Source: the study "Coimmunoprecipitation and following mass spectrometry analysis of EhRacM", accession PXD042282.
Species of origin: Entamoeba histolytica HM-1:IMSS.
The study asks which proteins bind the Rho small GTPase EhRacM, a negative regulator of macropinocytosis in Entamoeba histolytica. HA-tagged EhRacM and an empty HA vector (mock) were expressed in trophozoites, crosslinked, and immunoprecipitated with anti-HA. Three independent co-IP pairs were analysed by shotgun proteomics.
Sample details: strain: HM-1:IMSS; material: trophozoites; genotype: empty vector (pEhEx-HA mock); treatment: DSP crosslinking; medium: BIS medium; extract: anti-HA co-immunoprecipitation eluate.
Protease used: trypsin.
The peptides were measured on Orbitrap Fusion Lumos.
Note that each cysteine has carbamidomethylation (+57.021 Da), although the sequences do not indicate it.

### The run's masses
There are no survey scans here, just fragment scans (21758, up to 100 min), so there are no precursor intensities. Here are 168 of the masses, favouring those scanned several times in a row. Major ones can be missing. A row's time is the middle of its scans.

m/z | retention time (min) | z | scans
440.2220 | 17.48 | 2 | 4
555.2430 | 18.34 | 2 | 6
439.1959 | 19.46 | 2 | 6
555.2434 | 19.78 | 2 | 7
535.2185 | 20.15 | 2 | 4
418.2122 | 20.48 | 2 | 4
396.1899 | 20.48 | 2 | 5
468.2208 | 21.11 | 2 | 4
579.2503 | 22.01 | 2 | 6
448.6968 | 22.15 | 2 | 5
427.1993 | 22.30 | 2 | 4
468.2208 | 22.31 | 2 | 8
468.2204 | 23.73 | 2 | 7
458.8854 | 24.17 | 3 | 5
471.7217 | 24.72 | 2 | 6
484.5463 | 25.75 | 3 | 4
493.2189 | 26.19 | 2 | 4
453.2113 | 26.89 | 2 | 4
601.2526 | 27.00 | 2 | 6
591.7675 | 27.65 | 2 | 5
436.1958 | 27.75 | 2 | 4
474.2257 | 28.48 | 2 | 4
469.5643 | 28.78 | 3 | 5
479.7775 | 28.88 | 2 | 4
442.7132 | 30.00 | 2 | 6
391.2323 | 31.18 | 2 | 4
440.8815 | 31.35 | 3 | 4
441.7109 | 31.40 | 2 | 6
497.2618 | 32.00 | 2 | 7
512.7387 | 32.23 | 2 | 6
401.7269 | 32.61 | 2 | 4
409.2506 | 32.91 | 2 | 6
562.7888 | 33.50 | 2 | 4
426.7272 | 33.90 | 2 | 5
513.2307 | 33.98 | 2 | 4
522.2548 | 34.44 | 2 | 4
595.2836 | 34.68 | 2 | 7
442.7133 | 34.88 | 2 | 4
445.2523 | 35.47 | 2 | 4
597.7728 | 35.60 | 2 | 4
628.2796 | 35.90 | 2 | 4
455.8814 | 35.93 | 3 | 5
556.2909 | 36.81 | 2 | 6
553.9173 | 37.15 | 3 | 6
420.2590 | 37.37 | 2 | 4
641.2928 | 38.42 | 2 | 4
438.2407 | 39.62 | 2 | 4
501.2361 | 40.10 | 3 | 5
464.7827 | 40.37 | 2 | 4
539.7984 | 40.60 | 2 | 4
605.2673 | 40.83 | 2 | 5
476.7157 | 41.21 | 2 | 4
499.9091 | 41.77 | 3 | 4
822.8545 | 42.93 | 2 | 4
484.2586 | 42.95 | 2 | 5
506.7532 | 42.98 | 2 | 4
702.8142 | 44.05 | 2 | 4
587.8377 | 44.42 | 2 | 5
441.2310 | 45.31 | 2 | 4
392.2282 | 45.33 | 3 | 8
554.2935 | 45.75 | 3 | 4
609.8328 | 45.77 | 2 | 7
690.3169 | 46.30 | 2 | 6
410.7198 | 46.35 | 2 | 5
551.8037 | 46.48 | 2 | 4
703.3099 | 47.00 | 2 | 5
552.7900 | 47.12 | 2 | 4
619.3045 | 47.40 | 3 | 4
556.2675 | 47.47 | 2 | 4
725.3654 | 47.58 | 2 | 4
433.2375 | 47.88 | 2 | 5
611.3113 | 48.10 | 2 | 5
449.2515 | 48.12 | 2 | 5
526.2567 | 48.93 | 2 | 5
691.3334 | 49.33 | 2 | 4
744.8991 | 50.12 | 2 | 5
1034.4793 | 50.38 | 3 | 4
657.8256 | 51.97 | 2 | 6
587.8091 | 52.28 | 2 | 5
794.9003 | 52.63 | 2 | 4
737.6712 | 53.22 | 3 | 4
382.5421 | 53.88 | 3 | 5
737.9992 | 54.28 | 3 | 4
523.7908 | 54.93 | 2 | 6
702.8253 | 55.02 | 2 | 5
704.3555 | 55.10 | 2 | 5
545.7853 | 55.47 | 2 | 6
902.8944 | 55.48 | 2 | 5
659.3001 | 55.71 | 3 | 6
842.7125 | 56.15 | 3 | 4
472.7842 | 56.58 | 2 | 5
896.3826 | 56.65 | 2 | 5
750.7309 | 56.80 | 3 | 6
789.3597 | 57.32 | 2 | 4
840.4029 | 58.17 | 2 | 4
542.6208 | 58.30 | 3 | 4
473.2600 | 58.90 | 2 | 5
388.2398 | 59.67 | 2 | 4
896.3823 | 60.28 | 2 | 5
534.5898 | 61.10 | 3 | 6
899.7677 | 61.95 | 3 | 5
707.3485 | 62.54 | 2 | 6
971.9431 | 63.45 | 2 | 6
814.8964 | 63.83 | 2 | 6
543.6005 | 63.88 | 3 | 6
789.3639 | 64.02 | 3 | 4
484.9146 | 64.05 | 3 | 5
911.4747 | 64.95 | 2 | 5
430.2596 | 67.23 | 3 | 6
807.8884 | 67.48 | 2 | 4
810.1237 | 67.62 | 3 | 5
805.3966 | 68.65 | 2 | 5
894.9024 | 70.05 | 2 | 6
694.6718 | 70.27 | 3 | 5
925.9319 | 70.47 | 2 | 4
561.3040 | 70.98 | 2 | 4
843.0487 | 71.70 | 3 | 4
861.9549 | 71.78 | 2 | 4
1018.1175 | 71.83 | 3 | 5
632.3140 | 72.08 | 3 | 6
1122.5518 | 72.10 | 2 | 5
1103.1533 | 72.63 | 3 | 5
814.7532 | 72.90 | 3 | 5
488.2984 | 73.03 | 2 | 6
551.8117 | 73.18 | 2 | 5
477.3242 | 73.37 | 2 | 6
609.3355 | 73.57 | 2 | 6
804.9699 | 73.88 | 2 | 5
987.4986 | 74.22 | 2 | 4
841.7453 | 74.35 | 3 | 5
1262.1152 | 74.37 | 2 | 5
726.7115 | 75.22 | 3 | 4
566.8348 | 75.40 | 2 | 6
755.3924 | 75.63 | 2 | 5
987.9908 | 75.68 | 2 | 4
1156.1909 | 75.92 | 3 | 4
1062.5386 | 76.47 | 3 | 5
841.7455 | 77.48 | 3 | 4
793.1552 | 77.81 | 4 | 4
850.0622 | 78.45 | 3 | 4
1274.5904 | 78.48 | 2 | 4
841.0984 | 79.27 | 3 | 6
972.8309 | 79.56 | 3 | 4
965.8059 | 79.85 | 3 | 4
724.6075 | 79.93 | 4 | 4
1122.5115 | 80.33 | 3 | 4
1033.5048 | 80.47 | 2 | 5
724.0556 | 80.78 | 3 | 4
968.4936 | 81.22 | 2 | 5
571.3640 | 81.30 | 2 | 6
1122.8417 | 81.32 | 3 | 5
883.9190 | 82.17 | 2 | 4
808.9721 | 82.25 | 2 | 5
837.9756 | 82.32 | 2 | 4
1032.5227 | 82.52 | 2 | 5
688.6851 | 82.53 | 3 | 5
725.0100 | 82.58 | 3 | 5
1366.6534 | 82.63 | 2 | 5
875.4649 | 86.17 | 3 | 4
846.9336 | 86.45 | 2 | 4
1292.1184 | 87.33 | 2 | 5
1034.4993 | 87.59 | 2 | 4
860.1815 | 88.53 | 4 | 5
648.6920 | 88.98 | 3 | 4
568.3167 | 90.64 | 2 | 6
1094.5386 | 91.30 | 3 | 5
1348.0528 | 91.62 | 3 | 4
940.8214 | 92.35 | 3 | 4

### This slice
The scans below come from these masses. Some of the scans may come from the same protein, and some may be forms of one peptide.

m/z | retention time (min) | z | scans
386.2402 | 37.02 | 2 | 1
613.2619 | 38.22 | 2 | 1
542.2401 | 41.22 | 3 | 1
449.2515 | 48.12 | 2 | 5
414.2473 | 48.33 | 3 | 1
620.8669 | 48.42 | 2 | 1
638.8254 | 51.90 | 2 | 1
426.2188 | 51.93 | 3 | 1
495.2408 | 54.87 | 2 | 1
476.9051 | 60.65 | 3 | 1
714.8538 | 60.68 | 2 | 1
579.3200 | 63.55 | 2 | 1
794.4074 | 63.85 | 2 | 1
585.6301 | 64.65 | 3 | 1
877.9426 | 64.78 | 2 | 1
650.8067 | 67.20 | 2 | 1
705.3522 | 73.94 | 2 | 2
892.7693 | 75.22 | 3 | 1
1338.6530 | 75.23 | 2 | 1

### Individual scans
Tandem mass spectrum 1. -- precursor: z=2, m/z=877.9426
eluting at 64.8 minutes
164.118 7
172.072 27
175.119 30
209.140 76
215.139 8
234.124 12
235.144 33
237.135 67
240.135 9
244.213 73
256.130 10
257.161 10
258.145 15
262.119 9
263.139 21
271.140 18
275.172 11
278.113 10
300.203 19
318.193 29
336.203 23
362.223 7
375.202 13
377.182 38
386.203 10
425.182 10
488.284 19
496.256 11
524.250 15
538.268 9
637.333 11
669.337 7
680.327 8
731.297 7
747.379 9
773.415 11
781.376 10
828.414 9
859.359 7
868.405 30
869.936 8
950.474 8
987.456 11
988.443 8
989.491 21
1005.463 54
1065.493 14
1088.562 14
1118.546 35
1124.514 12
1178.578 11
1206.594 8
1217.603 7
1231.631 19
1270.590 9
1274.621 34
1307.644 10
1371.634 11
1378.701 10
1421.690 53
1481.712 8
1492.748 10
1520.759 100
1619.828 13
Assignments: y8 = 1005.46, b3 = 377.18, y9 = 1118.55, a2 = 235.14, y7 = 868.41, b2 = 263.14, int NFLI = 488.28, y10 = 1231.63, b4 = 524.25, y2-NH3 = 258.15, int NFL = 375.20, y2 = 275.17, b5 = 637.33, y8-H2O = 987.46, a4 = 496.26, y11 = 1378.70, int YNF = 425.18, y6 = 781.38, y12 = 1492.75, y3-H2O = 386.20, y2-H2O = 257.16, y13^2 = 828.41, int YNFL = 538.27, y8-NH3 = 988.44, y5 = 680.33
What it could be:
1. VYNFLIHSTFEEQK	confident, 99%

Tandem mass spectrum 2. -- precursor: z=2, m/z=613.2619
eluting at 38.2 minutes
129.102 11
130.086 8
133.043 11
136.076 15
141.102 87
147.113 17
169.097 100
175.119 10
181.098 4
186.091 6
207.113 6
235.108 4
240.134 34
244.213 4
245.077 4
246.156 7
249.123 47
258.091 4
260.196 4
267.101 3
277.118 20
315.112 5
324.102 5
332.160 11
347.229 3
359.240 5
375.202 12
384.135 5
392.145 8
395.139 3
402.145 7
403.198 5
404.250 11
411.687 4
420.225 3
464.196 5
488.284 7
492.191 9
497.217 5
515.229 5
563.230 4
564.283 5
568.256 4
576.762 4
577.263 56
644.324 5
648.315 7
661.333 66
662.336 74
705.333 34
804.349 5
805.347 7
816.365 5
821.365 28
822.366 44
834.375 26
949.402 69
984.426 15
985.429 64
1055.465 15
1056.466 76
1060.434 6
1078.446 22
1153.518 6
Assignments: y8 = 949.40, a2 = 249.12, y6 = 705.33, y7 = 834.38, y9 = 1078.45, b2 = 277.12, imm. C(cam) = 133.04, y1 = 175.12, b3 = 392.15, y4 = 488.28, y2 = 246.16, y5 = 648.32, y9-H2O = 1060.43, y3 = 359.24, y7-H2O = 816.37
What it could be:
1. FEDEGCEIAR	confident, 99%
Probable co-eluting peptide: APAYCPCGSIK, charge 2, m/z 612.28; its peaks: y1 = 147.11, b2 = 169.10, b3 = 240.13, y2 = 260.20, y3 = 347.23, b4 = 403.20, y4 = 404.25, b5 = 563.23, y5 = 564.28, y6 = 661.33, y7 = 821.37, y8 = 984.43, y9 = 1055.47

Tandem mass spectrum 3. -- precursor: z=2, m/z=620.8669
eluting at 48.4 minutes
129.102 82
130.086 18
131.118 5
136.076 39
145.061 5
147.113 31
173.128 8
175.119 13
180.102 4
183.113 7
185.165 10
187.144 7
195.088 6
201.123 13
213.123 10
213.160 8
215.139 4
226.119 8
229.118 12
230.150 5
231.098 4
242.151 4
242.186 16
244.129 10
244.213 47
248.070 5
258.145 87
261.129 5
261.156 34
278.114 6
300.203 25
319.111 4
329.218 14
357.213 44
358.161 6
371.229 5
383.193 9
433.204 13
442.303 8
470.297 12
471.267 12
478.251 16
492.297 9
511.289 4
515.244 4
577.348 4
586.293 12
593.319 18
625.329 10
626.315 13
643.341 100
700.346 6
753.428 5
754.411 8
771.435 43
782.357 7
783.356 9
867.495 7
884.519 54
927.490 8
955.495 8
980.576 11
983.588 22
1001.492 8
Assignments: y6 = 643.34, b3 = 258.15, y1-H2O = 129.10, y8 = 884.52, b4 = 357.21, y7 = 771.44, y2 = 261.16, y1 = 147.11, y9 = 983.59, y1-NH3 = 130.09, int LK = 242.19, a4 = 329.22, y4 = 433.20, y6-NH3 = 626.32, b5 = 470.30, b10 = 980.58, y6-H2O = 625.33, int LV-CO = 185.17, y2-NH3 = 244.13, int PLGD = 383.19, y9^2 = 492.30, a5 = 442.30, y7-NH3 = 754.41, int LV = 213.16, y8-NH3 = 867.50, y7-H2O = 753.43, b2 = 145.06, a3 = 230.15, y11^2 = 577.35
What it could be:
1. SGLVLKPLGDNK	confident, 99%

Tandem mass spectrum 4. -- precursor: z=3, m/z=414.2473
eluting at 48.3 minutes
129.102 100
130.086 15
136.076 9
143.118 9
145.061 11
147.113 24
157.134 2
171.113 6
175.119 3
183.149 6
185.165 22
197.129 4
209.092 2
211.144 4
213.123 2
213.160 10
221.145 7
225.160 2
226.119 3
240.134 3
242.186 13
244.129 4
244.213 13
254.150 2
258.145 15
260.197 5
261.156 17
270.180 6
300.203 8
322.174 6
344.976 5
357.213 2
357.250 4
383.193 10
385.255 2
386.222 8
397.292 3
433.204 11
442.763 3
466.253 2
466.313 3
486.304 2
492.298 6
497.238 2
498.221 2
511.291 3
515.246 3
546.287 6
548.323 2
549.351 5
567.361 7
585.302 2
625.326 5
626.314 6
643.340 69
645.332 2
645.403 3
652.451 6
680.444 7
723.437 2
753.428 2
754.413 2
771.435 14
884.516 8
Same neutral mass as scan 3, in a different charge state and at about the same time. Shared peaks include scan 3's b4, y1, y2, y4, y6, y7, y8 and y9^2.
Assignments: y1-H2O = 129.10, y6 = 643.34, y1 = 147.11, int LV-CO = 185.17, y2 = 261.16, y1-NH3 = 130.09, b3 = 258.15, y7 = 771.44, int LK = 242.19, b2 = 145.06, y4 = 433.20, int PLGD = 383.19, int LV = 213.16, int GL-CO = 143.12, y7^2 = 386.22, y8 = 884.52, int PL-CO = 183.15, y6^2 = 322.17, y9^2 = 492.30, int GLV = 270.18, y6-NH3 = 626.31, int GL = 171.11, y5 = 546.29, y6-H2O = 625.33, int PL = 211.14, y2-NH3 = 244.13, y8^2 = 442.76, b3-H2O = 240.13, int PLGDN = 497.24, y7-H2O = 753.43, y7-NH3 = 754.41, b4 = 357.21
What it could be:
1. SGLVLKPLGDNK	confident, 99%

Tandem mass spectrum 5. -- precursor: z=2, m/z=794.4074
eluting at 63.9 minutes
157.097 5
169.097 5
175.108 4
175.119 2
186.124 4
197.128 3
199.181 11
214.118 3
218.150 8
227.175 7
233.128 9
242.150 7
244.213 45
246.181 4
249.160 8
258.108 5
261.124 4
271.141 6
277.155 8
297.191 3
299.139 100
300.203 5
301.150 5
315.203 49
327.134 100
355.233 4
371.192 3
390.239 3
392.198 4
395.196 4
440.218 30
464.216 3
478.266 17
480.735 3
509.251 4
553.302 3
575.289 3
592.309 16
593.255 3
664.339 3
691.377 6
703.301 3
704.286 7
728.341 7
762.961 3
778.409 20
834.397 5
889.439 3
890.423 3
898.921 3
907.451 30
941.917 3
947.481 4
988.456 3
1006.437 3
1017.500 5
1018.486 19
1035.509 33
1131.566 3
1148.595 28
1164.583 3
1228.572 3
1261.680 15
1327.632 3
Assignments: b2 = 327.13, a2 = 299.14, y3 = 315.20, y9 = 1035.51, b3 = 440.22, y8 = 907.45, y10 = 1148.60, y7 = 778.41, y9-NH3 = 1018.49, y4 = 478.27, y5 = 592.31, y11 = 1261.68, int LL-CO = 199.18, int YP-CO = 233.13, int YL = 277.16, y2 = 218.15, int YL-CO = 249.16, int LQ = 242.15, int LL = 227.18, y6 = 691.38, int QE = 258.11, y9-H2O = 1017.50, int SVN = 301.15, int PA = 169.10, y9-H2O^2 = 509.25, int VN-CO = 186.12, int YP = 261.12, int LLQ = 355.23, b4 = 553.30, y8-H2O = 889.44, int YLL = 390.24, y3-H2O = 297.19, y8-NH3 = 890.42, int VN = 214.12, int LQE = 371.19, b5-NH3 = 664.34, y10-NH3 = 1131.57, int SVNY = 464.22
What it could be:
1. YYLLQESVNYPAK	confident, 99%

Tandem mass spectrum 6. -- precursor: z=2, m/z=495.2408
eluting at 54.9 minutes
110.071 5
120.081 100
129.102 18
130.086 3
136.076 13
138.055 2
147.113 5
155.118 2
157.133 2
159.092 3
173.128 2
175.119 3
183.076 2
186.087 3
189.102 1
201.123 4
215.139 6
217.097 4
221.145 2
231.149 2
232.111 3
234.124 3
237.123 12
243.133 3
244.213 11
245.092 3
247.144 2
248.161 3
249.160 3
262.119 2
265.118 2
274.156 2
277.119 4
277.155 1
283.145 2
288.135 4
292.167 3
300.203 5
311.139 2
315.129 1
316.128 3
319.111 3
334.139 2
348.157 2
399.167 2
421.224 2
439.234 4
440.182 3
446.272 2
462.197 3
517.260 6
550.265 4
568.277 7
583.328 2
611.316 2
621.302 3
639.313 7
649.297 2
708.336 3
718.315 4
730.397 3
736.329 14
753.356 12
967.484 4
Assignments: imm. F = 120.08, b6-NH3 = 736.33, imm. Y = 136.08, y2 = 237.12, b6 = 753.36, b5 = 639.31, b4 = 568.28, int FE = 277.12, b3 = 439.23, b4-H2O = 550.27, b5-H2O = 621.30, b2 = 292.17, int FEAN = 462.20, int AN = 186.09, int NF-CO = 234.12, int YFE = 440.18, b3-H2O = 421.22, int YF = 311.14, int YF-CO = 283.15, int FEA = 348.16, b2-H2O = 274.16, a5 = 611.32, int NF = 262.12, y3-NH3 = 334.14, int EAN = 315.13
What it could be:
1. KYFEANFA	confident, 99%

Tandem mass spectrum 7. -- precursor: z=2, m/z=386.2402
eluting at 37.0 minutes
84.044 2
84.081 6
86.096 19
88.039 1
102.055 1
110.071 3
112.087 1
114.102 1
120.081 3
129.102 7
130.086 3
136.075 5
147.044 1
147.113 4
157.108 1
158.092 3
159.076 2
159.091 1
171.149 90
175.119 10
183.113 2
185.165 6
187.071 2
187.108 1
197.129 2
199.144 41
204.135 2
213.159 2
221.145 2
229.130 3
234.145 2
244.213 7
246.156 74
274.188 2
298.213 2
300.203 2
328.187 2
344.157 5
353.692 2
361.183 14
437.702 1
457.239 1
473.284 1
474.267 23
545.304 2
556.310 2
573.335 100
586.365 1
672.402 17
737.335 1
Assignments: y5 = 573.34, a2 = 171.15, y2 = 246.16, b2 = 199.14, y4 = 474.27, imm. L/I = 86.10, y6 = 672.40, y3 = 361.18, y1 = 175.12, int VI-CO = 185.17, y3-NH3 = 344.16, y1-NH3 = 158.09, y2-NH3 = 229.13, int VID = 328.19, int DA = 187.07, b3 = 298.21, int DA-CO = 159.08, y5-NH3 = 556.31, int VI = 213.16, imm. R-NH3 = 112.09, y4-NH3 = 457.24, y1-H2O = 157.11, imm. D = 88.04
What it could be:
1. VVVIDAR	confident, 99%

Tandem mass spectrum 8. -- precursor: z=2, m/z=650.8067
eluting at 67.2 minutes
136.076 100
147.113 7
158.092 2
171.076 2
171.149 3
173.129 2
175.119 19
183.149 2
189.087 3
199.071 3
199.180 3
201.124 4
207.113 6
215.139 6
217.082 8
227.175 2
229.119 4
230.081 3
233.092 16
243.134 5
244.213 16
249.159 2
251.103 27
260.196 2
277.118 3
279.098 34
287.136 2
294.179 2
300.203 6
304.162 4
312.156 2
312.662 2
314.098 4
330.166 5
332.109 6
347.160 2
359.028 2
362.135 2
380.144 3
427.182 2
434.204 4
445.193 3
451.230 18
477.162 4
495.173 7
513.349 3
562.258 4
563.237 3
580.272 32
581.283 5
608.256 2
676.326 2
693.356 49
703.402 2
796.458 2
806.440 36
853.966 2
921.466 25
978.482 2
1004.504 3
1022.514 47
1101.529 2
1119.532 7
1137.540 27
Assignments: imm. Y = 136.08, y5 = 693.36, y8 = 1022.51, y6 = 806.44, b2 = 279.10, y4 = 580.27, a2 = 251.10, y9 = 1137.54, y7 = 921.47, y1 = 175.12, y3 = 451.23, int DT = 217.08, b4 = 495.17, y9-H2O = 1119.53, int DTD = 332.11, int LE-CO = 215.14, int LE = 243.13, int TDL = 330.17, y2 = 304.16, int DL-CO = 201.12, y4-H2O = 562.26, int DTD-H2O = 314.10, y3-NH3 = 434.20, b4-H2O = 477.16, int DL = 229.12, int LL-CO = 199.18, b3 = 380.14, int EF = 277.12, int DT-CO = 189.09, y8-H2O = 1004.50, int DTDL = 445.19, int DT-H2O = 199.07, b3-H2O = 362.14, b5 = 608.26, y2-NH3 = 287.14, y5-NH3 = 676.33, int LL = 227.18, y1-NH3 = 158.09, int TDL-H2O = 312.16
What it could be:
1. YDTDLLEFER	confident, 99%

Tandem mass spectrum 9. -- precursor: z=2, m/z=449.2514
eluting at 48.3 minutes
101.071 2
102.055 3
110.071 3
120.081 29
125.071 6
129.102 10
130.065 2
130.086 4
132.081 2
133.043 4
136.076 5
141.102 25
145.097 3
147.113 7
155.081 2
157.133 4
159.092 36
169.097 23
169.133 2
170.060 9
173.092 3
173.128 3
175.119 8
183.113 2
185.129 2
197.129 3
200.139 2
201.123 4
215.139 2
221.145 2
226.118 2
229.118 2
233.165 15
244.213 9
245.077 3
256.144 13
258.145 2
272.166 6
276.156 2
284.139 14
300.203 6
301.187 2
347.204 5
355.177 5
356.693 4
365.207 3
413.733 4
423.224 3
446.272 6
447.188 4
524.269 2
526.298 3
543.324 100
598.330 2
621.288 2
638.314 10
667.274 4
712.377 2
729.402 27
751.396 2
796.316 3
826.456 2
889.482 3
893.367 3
Assignments: y5 = 543.32, imm. W = 159.09, y6 = 729.40, a2 = 141.10, b2 = 169.10, int PW = 284.14, int PW-CO = 256.14, y1 = 175.12, y5^2 = 272.17, y4 = 446.27, b3 = 355.18, y3 = 347.20, y6-NH3^2 = 356.69, int VT = 201.12, y7^2 = 413.73, int TA = 173.09, int PV = 197.13, int VT-CO = 173.13, y6^2 = 365.21, int TA-CO = 145.10, y5-NH3 = 526.30, y7 = 826.46, int VT-H2O = 183.11, int PV-CO = 169.13, int TA-H2O = 155.08, y6-NH3 = 712.38
What it could be:
1. APWPVTAR	confident, 99%

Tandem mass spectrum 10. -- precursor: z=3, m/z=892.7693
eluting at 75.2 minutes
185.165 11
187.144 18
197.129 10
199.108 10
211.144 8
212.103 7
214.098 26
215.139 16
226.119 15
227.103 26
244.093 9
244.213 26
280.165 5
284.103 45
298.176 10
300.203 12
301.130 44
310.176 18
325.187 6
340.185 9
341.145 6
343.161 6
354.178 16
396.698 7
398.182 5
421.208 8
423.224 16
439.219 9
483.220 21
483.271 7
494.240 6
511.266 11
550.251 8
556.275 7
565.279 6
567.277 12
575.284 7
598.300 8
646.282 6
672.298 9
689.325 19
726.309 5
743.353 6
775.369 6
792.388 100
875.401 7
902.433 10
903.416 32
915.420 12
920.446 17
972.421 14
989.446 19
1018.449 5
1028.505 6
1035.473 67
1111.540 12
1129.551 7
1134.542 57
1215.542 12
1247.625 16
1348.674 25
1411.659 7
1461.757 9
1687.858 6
Assignments: y6 = 792.39, y8 = 1035.47, y9 = 1134.54, b2-NH3 = 284.10, b2 = 301.13, y7-NH3 = 903.42, int PE = 227.10, y11 = 1348.67, int PQQE = 483.22, int PLSYNN = 689.33, b8 = 989.45, int IT-CO = 187.14, y2 = 310.18, y7 = 920.45, int QPQ = 354.18, int IT = 215.14, y10 = 1247.63, int QP = 226.12, b8-NH3 = 972.42, b10 = 1215.54, y4 = 567.28, b4 = 511.27, y7-H2O = 902.43, int PE-CO = 199.11, int PLS = 298.18, int IT-H2O = 197.13, y12 = 1461.76, int DQ = 244.09, int PEI = 340.19, y3 = 439.22, int PL = 211.14, y3-H2O = 421.21, y4-NH3 = 550.25, b5 = 598.30, a4 = 483.27, int PLSYN = 575.28, b12-H2O = 1411.66, int NP = 212.10, y6^2 = 396.70, b7 = 875.40, int PQQEY = 646.28, b6-H2O = 743.35, b4-NH3 = 494.24, y14 = 1687.86, int NPE = 341.15, y6-NH3 = 775.37, int VDQ = 343.16, int NPL = 325.19, int PLS-H2O = 280.17, b3 = 398.18, y8-NH3 = 1018.45
What it could be:
1. WNPLSYNNPEITLVDQPQQEYK	confident, 99%

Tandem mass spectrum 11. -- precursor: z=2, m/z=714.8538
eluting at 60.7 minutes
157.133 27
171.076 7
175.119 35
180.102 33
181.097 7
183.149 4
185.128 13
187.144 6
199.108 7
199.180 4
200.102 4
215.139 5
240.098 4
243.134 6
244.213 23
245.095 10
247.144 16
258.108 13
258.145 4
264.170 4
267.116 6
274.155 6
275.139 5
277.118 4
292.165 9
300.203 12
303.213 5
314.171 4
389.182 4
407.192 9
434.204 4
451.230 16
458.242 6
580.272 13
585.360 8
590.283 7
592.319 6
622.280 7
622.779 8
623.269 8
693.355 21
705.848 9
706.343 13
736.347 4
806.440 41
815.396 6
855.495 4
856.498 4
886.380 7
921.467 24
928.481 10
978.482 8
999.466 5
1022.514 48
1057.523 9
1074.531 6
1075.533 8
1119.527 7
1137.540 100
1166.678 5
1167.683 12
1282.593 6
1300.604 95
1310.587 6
Relative to scan 8, the neutral mass is about 128.09 Da heavier. The peaks in common include scan 8's y1, y3, y4, y5, y6, y7, y8 and y9. Moved by the same mass: that scan's b2 to 407.19 (b3 here), b4 to 623.27 (b5 here), b5 to 736.35 (b6 here).
Assignments: y9 = 1137.54, y10 = 1300.60, y8 = 1022.51, y6 = 806.44, y1 = 175.12, y7 = 921.47, y5 = 693.36, y3 = 451.23, parent-NH3^2 = 706.34, y4 = 580.27, parent-H2O^2 = 705.85, b2 = 292.17, b3 = 407.19, b5 = 623.27, b8 = 978.48, y9-H2O = 1119.53, b2-H2O = 274.16, int LE = 243.13, y10-H2O = 1282.59, b2-NH3 = 275.14, int LE-CO = 215.14, int EF = 277.12, a2 = 264.17, y3-NH3 = 434.20, b3-H2O = 389.18, b6 = 736.35
What it could be:
1. KYDTDLLEFER	confident, 99%

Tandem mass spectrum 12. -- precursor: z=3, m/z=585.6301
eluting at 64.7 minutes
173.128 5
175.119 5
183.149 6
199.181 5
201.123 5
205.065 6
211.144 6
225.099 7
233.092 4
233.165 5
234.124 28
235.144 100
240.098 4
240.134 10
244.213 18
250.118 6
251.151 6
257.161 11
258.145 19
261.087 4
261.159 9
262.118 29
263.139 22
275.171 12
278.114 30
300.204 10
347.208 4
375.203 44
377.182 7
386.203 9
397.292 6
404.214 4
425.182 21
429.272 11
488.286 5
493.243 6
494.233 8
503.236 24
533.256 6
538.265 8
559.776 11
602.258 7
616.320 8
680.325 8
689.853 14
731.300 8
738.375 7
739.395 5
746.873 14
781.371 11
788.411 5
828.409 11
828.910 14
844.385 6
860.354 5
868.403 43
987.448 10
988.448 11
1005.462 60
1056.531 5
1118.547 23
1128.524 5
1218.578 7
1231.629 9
The same neutral mass as scan 1, at another charge and at about the same time. The peaks in common include that scan's y2, y5, y6, y7, y8, y9, y10 and y13^2.
Assignments: a2 = 235.14, y8 = 1005.46, int NFL = 375.20, y7 = 868.40, int YN = 278.11, int NF = 262.12, int NF-CO = 234.12, y8^2 = 503.24, y9 = 1118.55, b2 = 263.14, int YNF = 425.18, y2-NH3 = 258.15, y12^2 = 746.87, y11^2 = 689.85, y13^2 M+1 = 828.91, y2 = 275.17, y13^2 = 828.41, y9^2 = 559.78, y6 = 781.37, y2-H2O = 257.16, y8-H2O M+1 = 988.45, y8-H2O = 987.45, int FL = 261.16, y3-H2O = 386.20, y10 = 1231.63, y5 = 680.33, y8-H2O^2 = 494.23, y10^2 = 616.32, int YNFL = 538.27, int HS = 225.10, b3 = 377.18, int IH = 251.15, y4 = 533.26, int YN-CO = 250.12, int FL-CO = 233.17, int NFLI = 488.29, y3 = 404.21
What it could be:
1. VYNFLIHSTFEEQK	confident, 99%

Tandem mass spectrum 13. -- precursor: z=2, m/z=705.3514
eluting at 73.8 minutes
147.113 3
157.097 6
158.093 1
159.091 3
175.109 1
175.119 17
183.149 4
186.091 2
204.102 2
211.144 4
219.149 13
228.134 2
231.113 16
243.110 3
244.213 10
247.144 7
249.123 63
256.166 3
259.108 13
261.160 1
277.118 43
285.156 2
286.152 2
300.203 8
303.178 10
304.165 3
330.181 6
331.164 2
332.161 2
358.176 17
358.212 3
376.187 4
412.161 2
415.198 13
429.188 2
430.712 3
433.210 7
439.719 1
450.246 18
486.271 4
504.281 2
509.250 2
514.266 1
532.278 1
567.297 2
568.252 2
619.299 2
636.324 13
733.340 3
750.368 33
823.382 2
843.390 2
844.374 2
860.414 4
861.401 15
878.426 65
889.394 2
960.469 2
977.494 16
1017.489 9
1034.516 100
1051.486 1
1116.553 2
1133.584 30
Assignments: y8 = 1034.52, y6 = 878.43, a2 = 249.12, b2 = 277.12, y5 = 750.37, y9 = 1133.58, y3 = 450.25, y1 = 175.12, b3-H2O = 358.18, y7 = 977.49, y6-NH3 = 861.40, int FV-CO = 219.15, y4 = 636.32, b2-H2O = 259.11, b4-H2O = 415.20, y2 = 303.18, y8-NH3 = 1017.49, int FV = 247.14, b4 = 433.21, int VG = 157.10, b3 = 376.19, int FVG = 304.17, imm. W = 159.09, int QN = 243.11, int VGV = 256.17, y5-NH3 = 733.34, int VQ = 228.13, y8-NH3^2 = 509.25, y4-NH3 = 619.30, y2-NH3 = 286.15, a5 = 504.28, int GVQ = 285.16, y9-NH3 = 1116.55, y9^2 = 567.30, int QNW = 429.19, b5-H2O = 514.27, b5 = 532.28, y1-NH3 = 158.09, y6^2 = 439.72
What it could be:
1. EFVGVQNWFQR	confident, 99%

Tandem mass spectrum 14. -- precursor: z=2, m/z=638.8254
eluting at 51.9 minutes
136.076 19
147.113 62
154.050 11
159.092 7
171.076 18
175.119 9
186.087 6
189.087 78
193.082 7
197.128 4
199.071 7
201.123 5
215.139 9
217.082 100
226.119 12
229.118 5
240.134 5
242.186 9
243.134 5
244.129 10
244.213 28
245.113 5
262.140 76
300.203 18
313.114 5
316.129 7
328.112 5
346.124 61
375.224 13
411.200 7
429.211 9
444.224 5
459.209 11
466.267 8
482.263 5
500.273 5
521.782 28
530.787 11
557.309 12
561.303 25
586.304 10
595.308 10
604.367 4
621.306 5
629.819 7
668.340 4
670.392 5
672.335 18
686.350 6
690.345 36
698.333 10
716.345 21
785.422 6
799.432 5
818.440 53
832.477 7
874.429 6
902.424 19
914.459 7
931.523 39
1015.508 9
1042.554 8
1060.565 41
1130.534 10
Assignments: b2 = 217.08, a2 = 189.09, y2 = 262.14, y1 = 147.11, b3 = 346.12, y6 = 818.44, y8 = 1060.57, y7 = 931.52, y5 = 690.35, y8-H2O^2 = 521.78, y4 = 561.30, b6 = 716.35, b7 = 902.42, y5-H2O = 672.34, y3 = 375.22, int LKEW = 557.31, y8^2 = 530.79, b4 = 459.21, y2-H2O = 244.13, y9^2 = 595.31, b6-H2O = 698.33, b9 = 1130.53, y9-H2O^2 = 586.30, b8 = 1015.51, int EL-CO = 215.14, int LK = 242.19, int EWI = 429.21, y8-H2O = 1042.55, y7^2 = 466.27, int EW = 316.13, parent-H2O^2 = 629.82, imm. W = 159.09, b2-H2O = 199.07, int EWI-H2O = 411.20, a7 = 874.43, y2-NH3 = 245.11, b3-H2O = 328.11, int KEW = 444.22, int ID-CO = 201.12, int EELK = 500.27, int ID = 229.12, int EL = 243.13
What it could be:
1. SEELKEWIDK	confident, 99%

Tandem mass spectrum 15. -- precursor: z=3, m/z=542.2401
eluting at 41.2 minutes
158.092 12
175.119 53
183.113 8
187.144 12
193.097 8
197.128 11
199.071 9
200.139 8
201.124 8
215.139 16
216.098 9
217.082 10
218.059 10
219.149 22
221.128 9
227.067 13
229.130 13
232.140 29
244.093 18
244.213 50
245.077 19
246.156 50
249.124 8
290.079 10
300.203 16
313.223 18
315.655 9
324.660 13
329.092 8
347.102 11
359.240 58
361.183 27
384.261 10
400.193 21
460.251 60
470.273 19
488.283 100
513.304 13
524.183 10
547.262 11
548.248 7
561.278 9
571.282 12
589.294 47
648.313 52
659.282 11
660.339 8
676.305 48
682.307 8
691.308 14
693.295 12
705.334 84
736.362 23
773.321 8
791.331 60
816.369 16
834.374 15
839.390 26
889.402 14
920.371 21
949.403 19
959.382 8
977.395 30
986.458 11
Compared with scan 2, the neutral mass is about 399.19 Da heavier. The peaks in common include scan 2's y1, y2, y3, y4, y5, y6, y7 and y8. Shifted by that mass: scan 2's b2 to 676.31 (b5 here), b3 to 791.33 (b6 here).
Assignments: y4 = 488.28, y6 = 705.33, b6 = 791.33, y3 = 359.24, y1 = 175.12, y5 = 648.31, y2 = 246.16, b5 = 676.31, b8 = 977.40, b3 = 400.19, b7 = 920.37, y8 = 949.40, y4-H2O = 470.27, int ED = 245.08, b2 = 244.09, y7-H2O = 816.37, y7 = 834.37, y11^2 = 691.31, y2-NH3 = 229.13, y5^2 = 324.66, b2-NH3 = 227.07, y1-NH3 = 158.09, b5-NH3 = 659.28, int EGC = 347.10, b4 = 547.26, int ED-CO = 217.08, int CE = 290.08, int GC = 218.06, y5-H2O^2 = 315.66, int QRFE = 561.28, a2 = 216.10, int EGC-H2O = 329.09, b6-H2O = 773.32, b8-H2O = 959.38, y11-H2O^2 = 682.31, int RFED = 548.25
What it could be:
1. DQRFEDEGCEIAR	confident, 99%
Probable co-eluting peptide: KAIAEM[Oxidation]DNFEVEGR, charge 3, m/z 542.26; its peaks: b2 = 200.14, y2 = 232.14, b3 = 313.22, y3 = 361.18, b4 = 384.26, y4 = 460.25, b5 = 513.30, y5 = 589.29, b6 = 660.34, y6 = 736.36, b8 = 889.40

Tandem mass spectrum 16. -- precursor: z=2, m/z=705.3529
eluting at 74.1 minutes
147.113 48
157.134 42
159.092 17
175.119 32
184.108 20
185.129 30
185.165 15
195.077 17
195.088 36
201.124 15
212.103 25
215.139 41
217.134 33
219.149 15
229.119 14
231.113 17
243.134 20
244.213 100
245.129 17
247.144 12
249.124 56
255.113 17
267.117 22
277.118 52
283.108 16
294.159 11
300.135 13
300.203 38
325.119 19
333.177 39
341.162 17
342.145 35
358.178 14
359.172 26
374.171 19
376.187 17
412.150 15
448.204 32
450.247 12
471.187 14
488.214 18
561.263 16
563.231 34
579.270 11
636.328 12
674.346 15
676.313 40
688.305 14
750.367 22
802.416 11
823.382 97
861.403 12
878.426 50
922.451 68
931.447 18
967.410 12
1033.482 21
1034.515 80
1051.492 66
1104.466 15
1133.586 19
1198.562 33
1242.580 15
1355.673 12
The same precursor as scan 13 and at about the same time. The peaks in common include that scan's b3, y1, y3, y4, y5, y6, y8 and y9.
Assignments: y8 = 1034.52, a2 = 249.12, b2 = 277.12, y6 = 878.43, y1 = 175.12, y5 = 750.37, y9 = 1133.59, b3 = 376.19, imm. W = 159.09, b3-H2O = 358.18, y6-NH3 = 861.40, y3 = 450.25, y4 = 636.33
What it could be:
1. EFVGVQNWFQR	confident, 99%

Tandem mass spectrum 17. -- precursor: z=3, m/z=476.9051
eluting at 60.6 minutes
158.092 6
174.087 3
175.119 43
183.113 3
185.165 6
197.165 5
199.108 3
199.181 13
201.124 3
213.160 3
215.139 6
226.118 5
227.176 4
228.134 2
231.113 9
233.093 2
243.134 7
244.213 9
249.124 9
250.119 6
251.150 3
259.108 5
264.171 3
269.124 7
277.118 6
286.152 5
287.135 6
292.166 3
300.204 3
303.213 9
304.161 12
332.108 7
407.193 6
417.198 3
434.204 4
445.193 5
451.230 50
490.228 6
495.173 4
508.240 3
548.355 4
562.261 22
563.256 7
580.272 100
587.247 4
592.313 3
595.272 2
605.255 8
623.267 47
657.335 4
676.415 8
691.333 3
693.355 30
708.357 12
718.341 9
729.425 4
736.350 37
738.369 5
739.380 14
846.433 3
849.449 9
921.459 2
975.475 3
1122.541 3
The same neutral mass as scan 11, in a different charge state and at about the same time. Shared peaks include that scan's b3, b5, b6, y1, y3, y4, y5 and y7.
Assignments: y4 = 580.27, y3 = 451.23, b5 = 623.27, y1 = 175.12, b6 = 736.35, y5 = 693.36, y4-H2O = 562.26, int LL-CO = 199.18, y2 = 304.16, a6 = 708.36, int EF-CO = 249.12, b6-H2O = 718.34, b5-H2O = 605.26, int LE = 243.13, int DTD = 332.11, int LE-CO = 215.14, b3 = 407.19, b4-H2O = 490.23, int EF = 277.12, y2-NH3 = 287.14, y1-NH3 = 158.09, int EF-H2O = 259.11, int DTDL = 445.19, y3^2 = 226.12, y2-H2O = 286.15, int LL = 227.18, y3-NH3 = 434.20, int YDTD = 495.17, a2 = 264.17, b4 = 508.24, b2 = 292.17, a5 = 595.27, y7 = 921.46
What it could be:
1. KYDTDLLEFER	confident, 99%

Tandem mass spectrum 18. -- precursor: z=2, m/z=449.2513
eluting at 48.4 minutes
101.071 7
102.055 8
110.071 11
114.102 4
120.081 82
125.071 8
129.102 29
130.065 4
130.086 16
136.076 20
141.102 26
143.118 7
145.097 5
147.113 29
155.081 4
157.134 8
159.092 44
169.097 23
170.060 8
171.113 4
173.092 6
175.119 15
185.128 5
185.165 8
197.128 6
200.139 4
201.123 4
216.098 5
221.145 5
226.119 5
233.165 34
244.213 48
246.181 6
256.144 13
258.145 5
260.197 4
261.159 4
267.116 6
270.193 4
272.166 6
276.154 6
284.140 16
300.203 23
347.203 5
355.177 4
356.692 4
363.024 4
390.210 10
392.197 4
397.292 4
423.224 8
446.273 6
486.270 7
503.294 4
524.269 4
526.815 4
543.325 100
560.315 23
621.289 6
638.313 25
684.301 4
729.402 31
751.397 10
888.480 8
Same precursor as scan 9 and at about the same time. Recurring here: scan 9's b2, b3, y1, y3, y4, y5, y5^2 and y6.
Assignments: y5 = 543.33, imm. W = 159.09, y6 = 729.40, a2 = 141.10, b2 = 169.10, y1 = 175.12, y5^2 = 272.17, y4 = 446.27, y3 = 347.20, b3 = 355.18, y6-NH3^2 = 356.69
What it could be:
1. APWPVTAR	confident, 99%

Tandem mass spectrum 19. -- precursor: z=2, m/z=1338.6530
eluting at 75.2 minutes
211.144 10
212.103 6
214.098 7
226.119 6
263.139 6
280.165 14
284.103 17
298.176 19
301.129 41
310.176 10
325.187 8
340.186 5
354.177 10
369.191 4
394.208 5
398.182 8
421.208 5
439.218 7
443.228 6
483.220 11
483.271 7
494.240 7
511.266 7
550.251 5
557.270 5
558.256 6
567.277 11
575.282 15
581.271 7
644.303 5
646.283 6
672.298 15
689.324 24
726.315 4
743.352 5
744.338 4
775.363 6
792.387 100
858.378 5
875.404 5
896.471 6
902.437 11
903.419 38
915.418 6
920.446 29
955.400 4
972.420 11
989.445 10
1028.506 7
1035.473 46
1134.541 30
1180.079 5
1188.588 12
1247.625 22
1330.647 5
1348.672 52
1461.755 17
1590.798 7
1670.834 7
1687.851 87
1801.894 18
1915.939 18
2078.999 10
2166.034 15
The same neutral mass as scan 10, at another charge and at about the same time. Shared peaks include scan 10's y6, y7, y8, y9, y10, y11, y12 and y14.
Assignments: y6 = 792.39, y14 = 1687.85, y11 = 1348.67, y8 = 1035.47, b2 = 301.13, y7-NH3 = 903.42, y9 = 1134.54, y7 = 920.45, int PLSYNN = 689.32, y10 = 1247.63, int PLS = 298.18, y15 = 1801.89, y16 = 1915.94, b2-NH3 = 284.10, y12 = 1461.76, y18 = 2166.03, int PLSYN = 575.28, int PLS-H2O = 280.17, y20^2 = 1188.59, y7-H2O = 902.44, y4 = 567.28, int PQQE = 483.22, b8-NH3 = 972.42, y17 = 2079.00, int PL = 211.14, y2 = 310.18, b8 = 989.45, int QPQ = 354.18, int NPL = 325.19, b3 = 398.18, y13 = 1590.80, a4 = 483.27, b4 = 511.27, b4-NH3 = 494.24, y14-NH3 = 1670.83, b5-NH3 = 581.27, y3 = 439.22, int PQQEY = 646.28, y6-NH3 = 775.36, int NP = 212.10, int QP = 226.12, b7 = 875.40, y20-NH3^2 = 1180.08, y4-NH3 = 550.25, y3-H2O = 421.21, b6-H2O = 743.35, b7-NH3 = 858.38, int PEI = 340.19, b6-NH3 = 744.34
What it could be:
1. WNPLSYNNPEITLVDQPQQEYK	confident, 99%

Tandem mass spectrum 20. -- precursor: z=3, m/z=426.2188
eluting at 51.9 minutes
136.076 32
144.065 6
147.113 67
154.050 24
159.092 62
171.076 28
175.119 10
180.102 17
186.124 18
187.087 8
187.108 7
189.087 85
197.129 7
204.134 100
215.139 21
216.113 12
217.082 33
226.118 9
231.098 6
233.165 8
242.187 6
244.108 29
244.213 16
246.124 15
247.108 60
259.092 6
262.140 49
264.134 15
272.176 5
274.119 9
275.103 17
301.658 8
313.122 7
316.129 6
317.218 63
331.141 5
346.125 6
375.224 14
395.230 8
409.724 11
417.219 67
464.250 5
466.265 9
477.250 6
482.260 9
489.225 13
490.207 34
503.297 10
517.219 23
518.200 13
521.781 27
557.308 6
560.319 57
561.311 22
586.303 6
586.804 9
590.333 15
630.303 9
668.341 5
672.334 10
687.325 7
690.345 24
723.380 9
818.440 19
The same neutral mass as scan 14, in a different charge state and at about the same time. Shared peaks include that scan's b2, b3, y1, y2, y3, y5, y6 and y7^2.
Assignments: a2 = 189.09, y1 = 147.11, imm. W = 159.09, y2 = 262.14, b2 = 217.08, y8-H2O^2 = 521.78, y5 = 690.35, y6 = 818.44, y3 = 375.22, y6^2 = 409.72, y5-H2O = 672.33, y7^2 = 466.27, y9-H2O^2 M+1 = 586.80, y9-H2O^2 = 586.30, int LKEW = 557.31, b3 = 346.13
What it could be:
1. SEELKEWIDK	confident, 99%

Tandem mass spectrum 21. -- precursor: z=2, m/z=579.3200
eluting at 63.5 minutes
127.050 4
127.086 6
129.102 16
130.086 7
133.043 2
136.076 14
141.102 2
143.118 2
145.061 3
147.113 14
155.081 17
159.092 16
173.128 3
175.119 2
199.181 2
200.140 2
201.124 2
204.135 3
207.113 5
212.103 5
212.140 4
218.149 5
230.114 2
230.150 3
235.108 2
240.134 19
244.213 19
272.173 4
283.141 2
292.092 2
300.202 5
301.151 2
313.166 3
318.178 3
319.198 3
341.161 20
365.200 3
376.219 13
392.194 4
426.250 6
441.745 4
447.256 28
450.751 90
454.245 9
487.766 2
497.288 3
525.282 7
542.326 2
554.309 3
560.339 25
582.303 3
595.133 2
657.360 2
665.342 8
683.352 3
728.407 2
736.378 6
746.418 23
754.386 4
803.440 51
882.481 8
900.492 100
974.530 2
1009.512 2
Assignments: y9 = 900.49, y9^2 = 450.75, y8 = 803.44, y5 = 447.26, y6 = 560.34, y7 = 746.42, int PGW = 341.16, b3-H2O = 240.13, int PG = 155.08, imm. W = 159.09, y1-H2O = 129.10, y1 = 147.11, y4 = 376.22, int IPGW = 454.25, y9-H2O = 882.48, y1-NH3 = 130.09, int PGWLA = 525.28, int PG-CO = 127.09, y2 = 218.15, int AGT-H2O = 212.10, y9-H2O^2 = 441.75, b2-H2O = 127.05, y7-NH3^2 = 365.20, int PGWLAG = 582.30, b2 = 145.06, a3 = 230.15, y3 = 319.20, int AGTA = 301.15, y2-H2O = 200.14, y2-NH3 = 201.12, y7-H2O = 728.41, y6-H2O = 542.33, int AGT = 230.11
What it could be:
1. GSIPGWLAGTAK	confident, 99%

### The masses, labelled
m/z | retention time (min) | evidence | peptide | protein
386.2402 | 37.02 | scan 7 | VVVIDAR | START domain-containing protein (C4M8Y1)
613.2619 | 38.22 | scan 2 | FEDEGCEIAR | START domain-containing protein (C4M8Y1)
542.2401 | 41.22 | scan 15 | DQRFEDEGCEIAR | START domain-containing protein (C4M8Y1)
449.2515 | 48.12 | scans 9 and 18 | APWPVTAR | START domain-containing protein (C4M8Y1)
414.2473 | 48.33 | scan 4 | SGLVLKPLGDNK | START domain-containing protein (C4M8Y1)
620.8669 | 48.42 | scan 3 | SGLVLKPLGDNK | START domain-containing protein (C4M8Y1)
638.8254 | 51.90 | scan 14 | SEELKEWIDK | START domain-containing protein (C4M8Y1)
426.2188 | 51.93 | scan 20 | SEELKEWIDK | START domain-containing protein (C4M8Y1)
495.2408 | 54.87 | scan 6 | KYFEANFA | START domain-containing protein (C4M8Y1)
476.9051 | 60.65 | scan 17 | KYDTDLLEFER | START domain-containing protein (C4M8Y1)
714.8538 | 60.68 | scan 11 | KYDTDLLEFER | START domain-containing protein (C4M8Y1)
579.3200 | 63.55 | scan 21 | GSIPGWLAGTAK | START domain-containing protein (C4M8Y1)
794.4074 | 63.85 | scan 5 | YYLLQESVNYPAK | START domain-containing protein (C4M8Y1)
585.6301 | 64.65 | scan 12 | VYNFLIHSTFEEQK | START domain-containing protein (C4M8Y1)
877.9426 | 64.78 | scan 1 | VYNFLIHSTFEEQK | START domain-containing protein (C4M8Y1)
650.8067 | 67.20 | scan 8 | YDTDLLEFER | START domain-containing protein (C4M8Y1)
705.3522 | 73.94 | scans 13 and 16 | EFVGVQNWFQR | START domain-containing protein (C4M8Y1)
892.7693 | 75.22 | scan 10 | WNPLSYNNPEITLVDQPQQEYK | START domain-containing protein (C4M8Y1)
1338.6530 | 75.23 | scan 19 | WNPLSYNNPEITLVDQPQQEYK | START domain-containing protein (C4M8Y1)

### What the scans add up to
- Scans 1, 2, 3, 4, 5, 6, 7, 8, 9, 10, 11, 12, 13, 14, 15, 16, 17, 18, 19, 20 and 21: 14 peptides of START domain-containing protein (EHI_080260, C4M8Y1). These scans cover residues 21-30, 36-57, 73-110, 115-133, 137-149, 164-175, 181-199 and 211-218 of its 218 residues.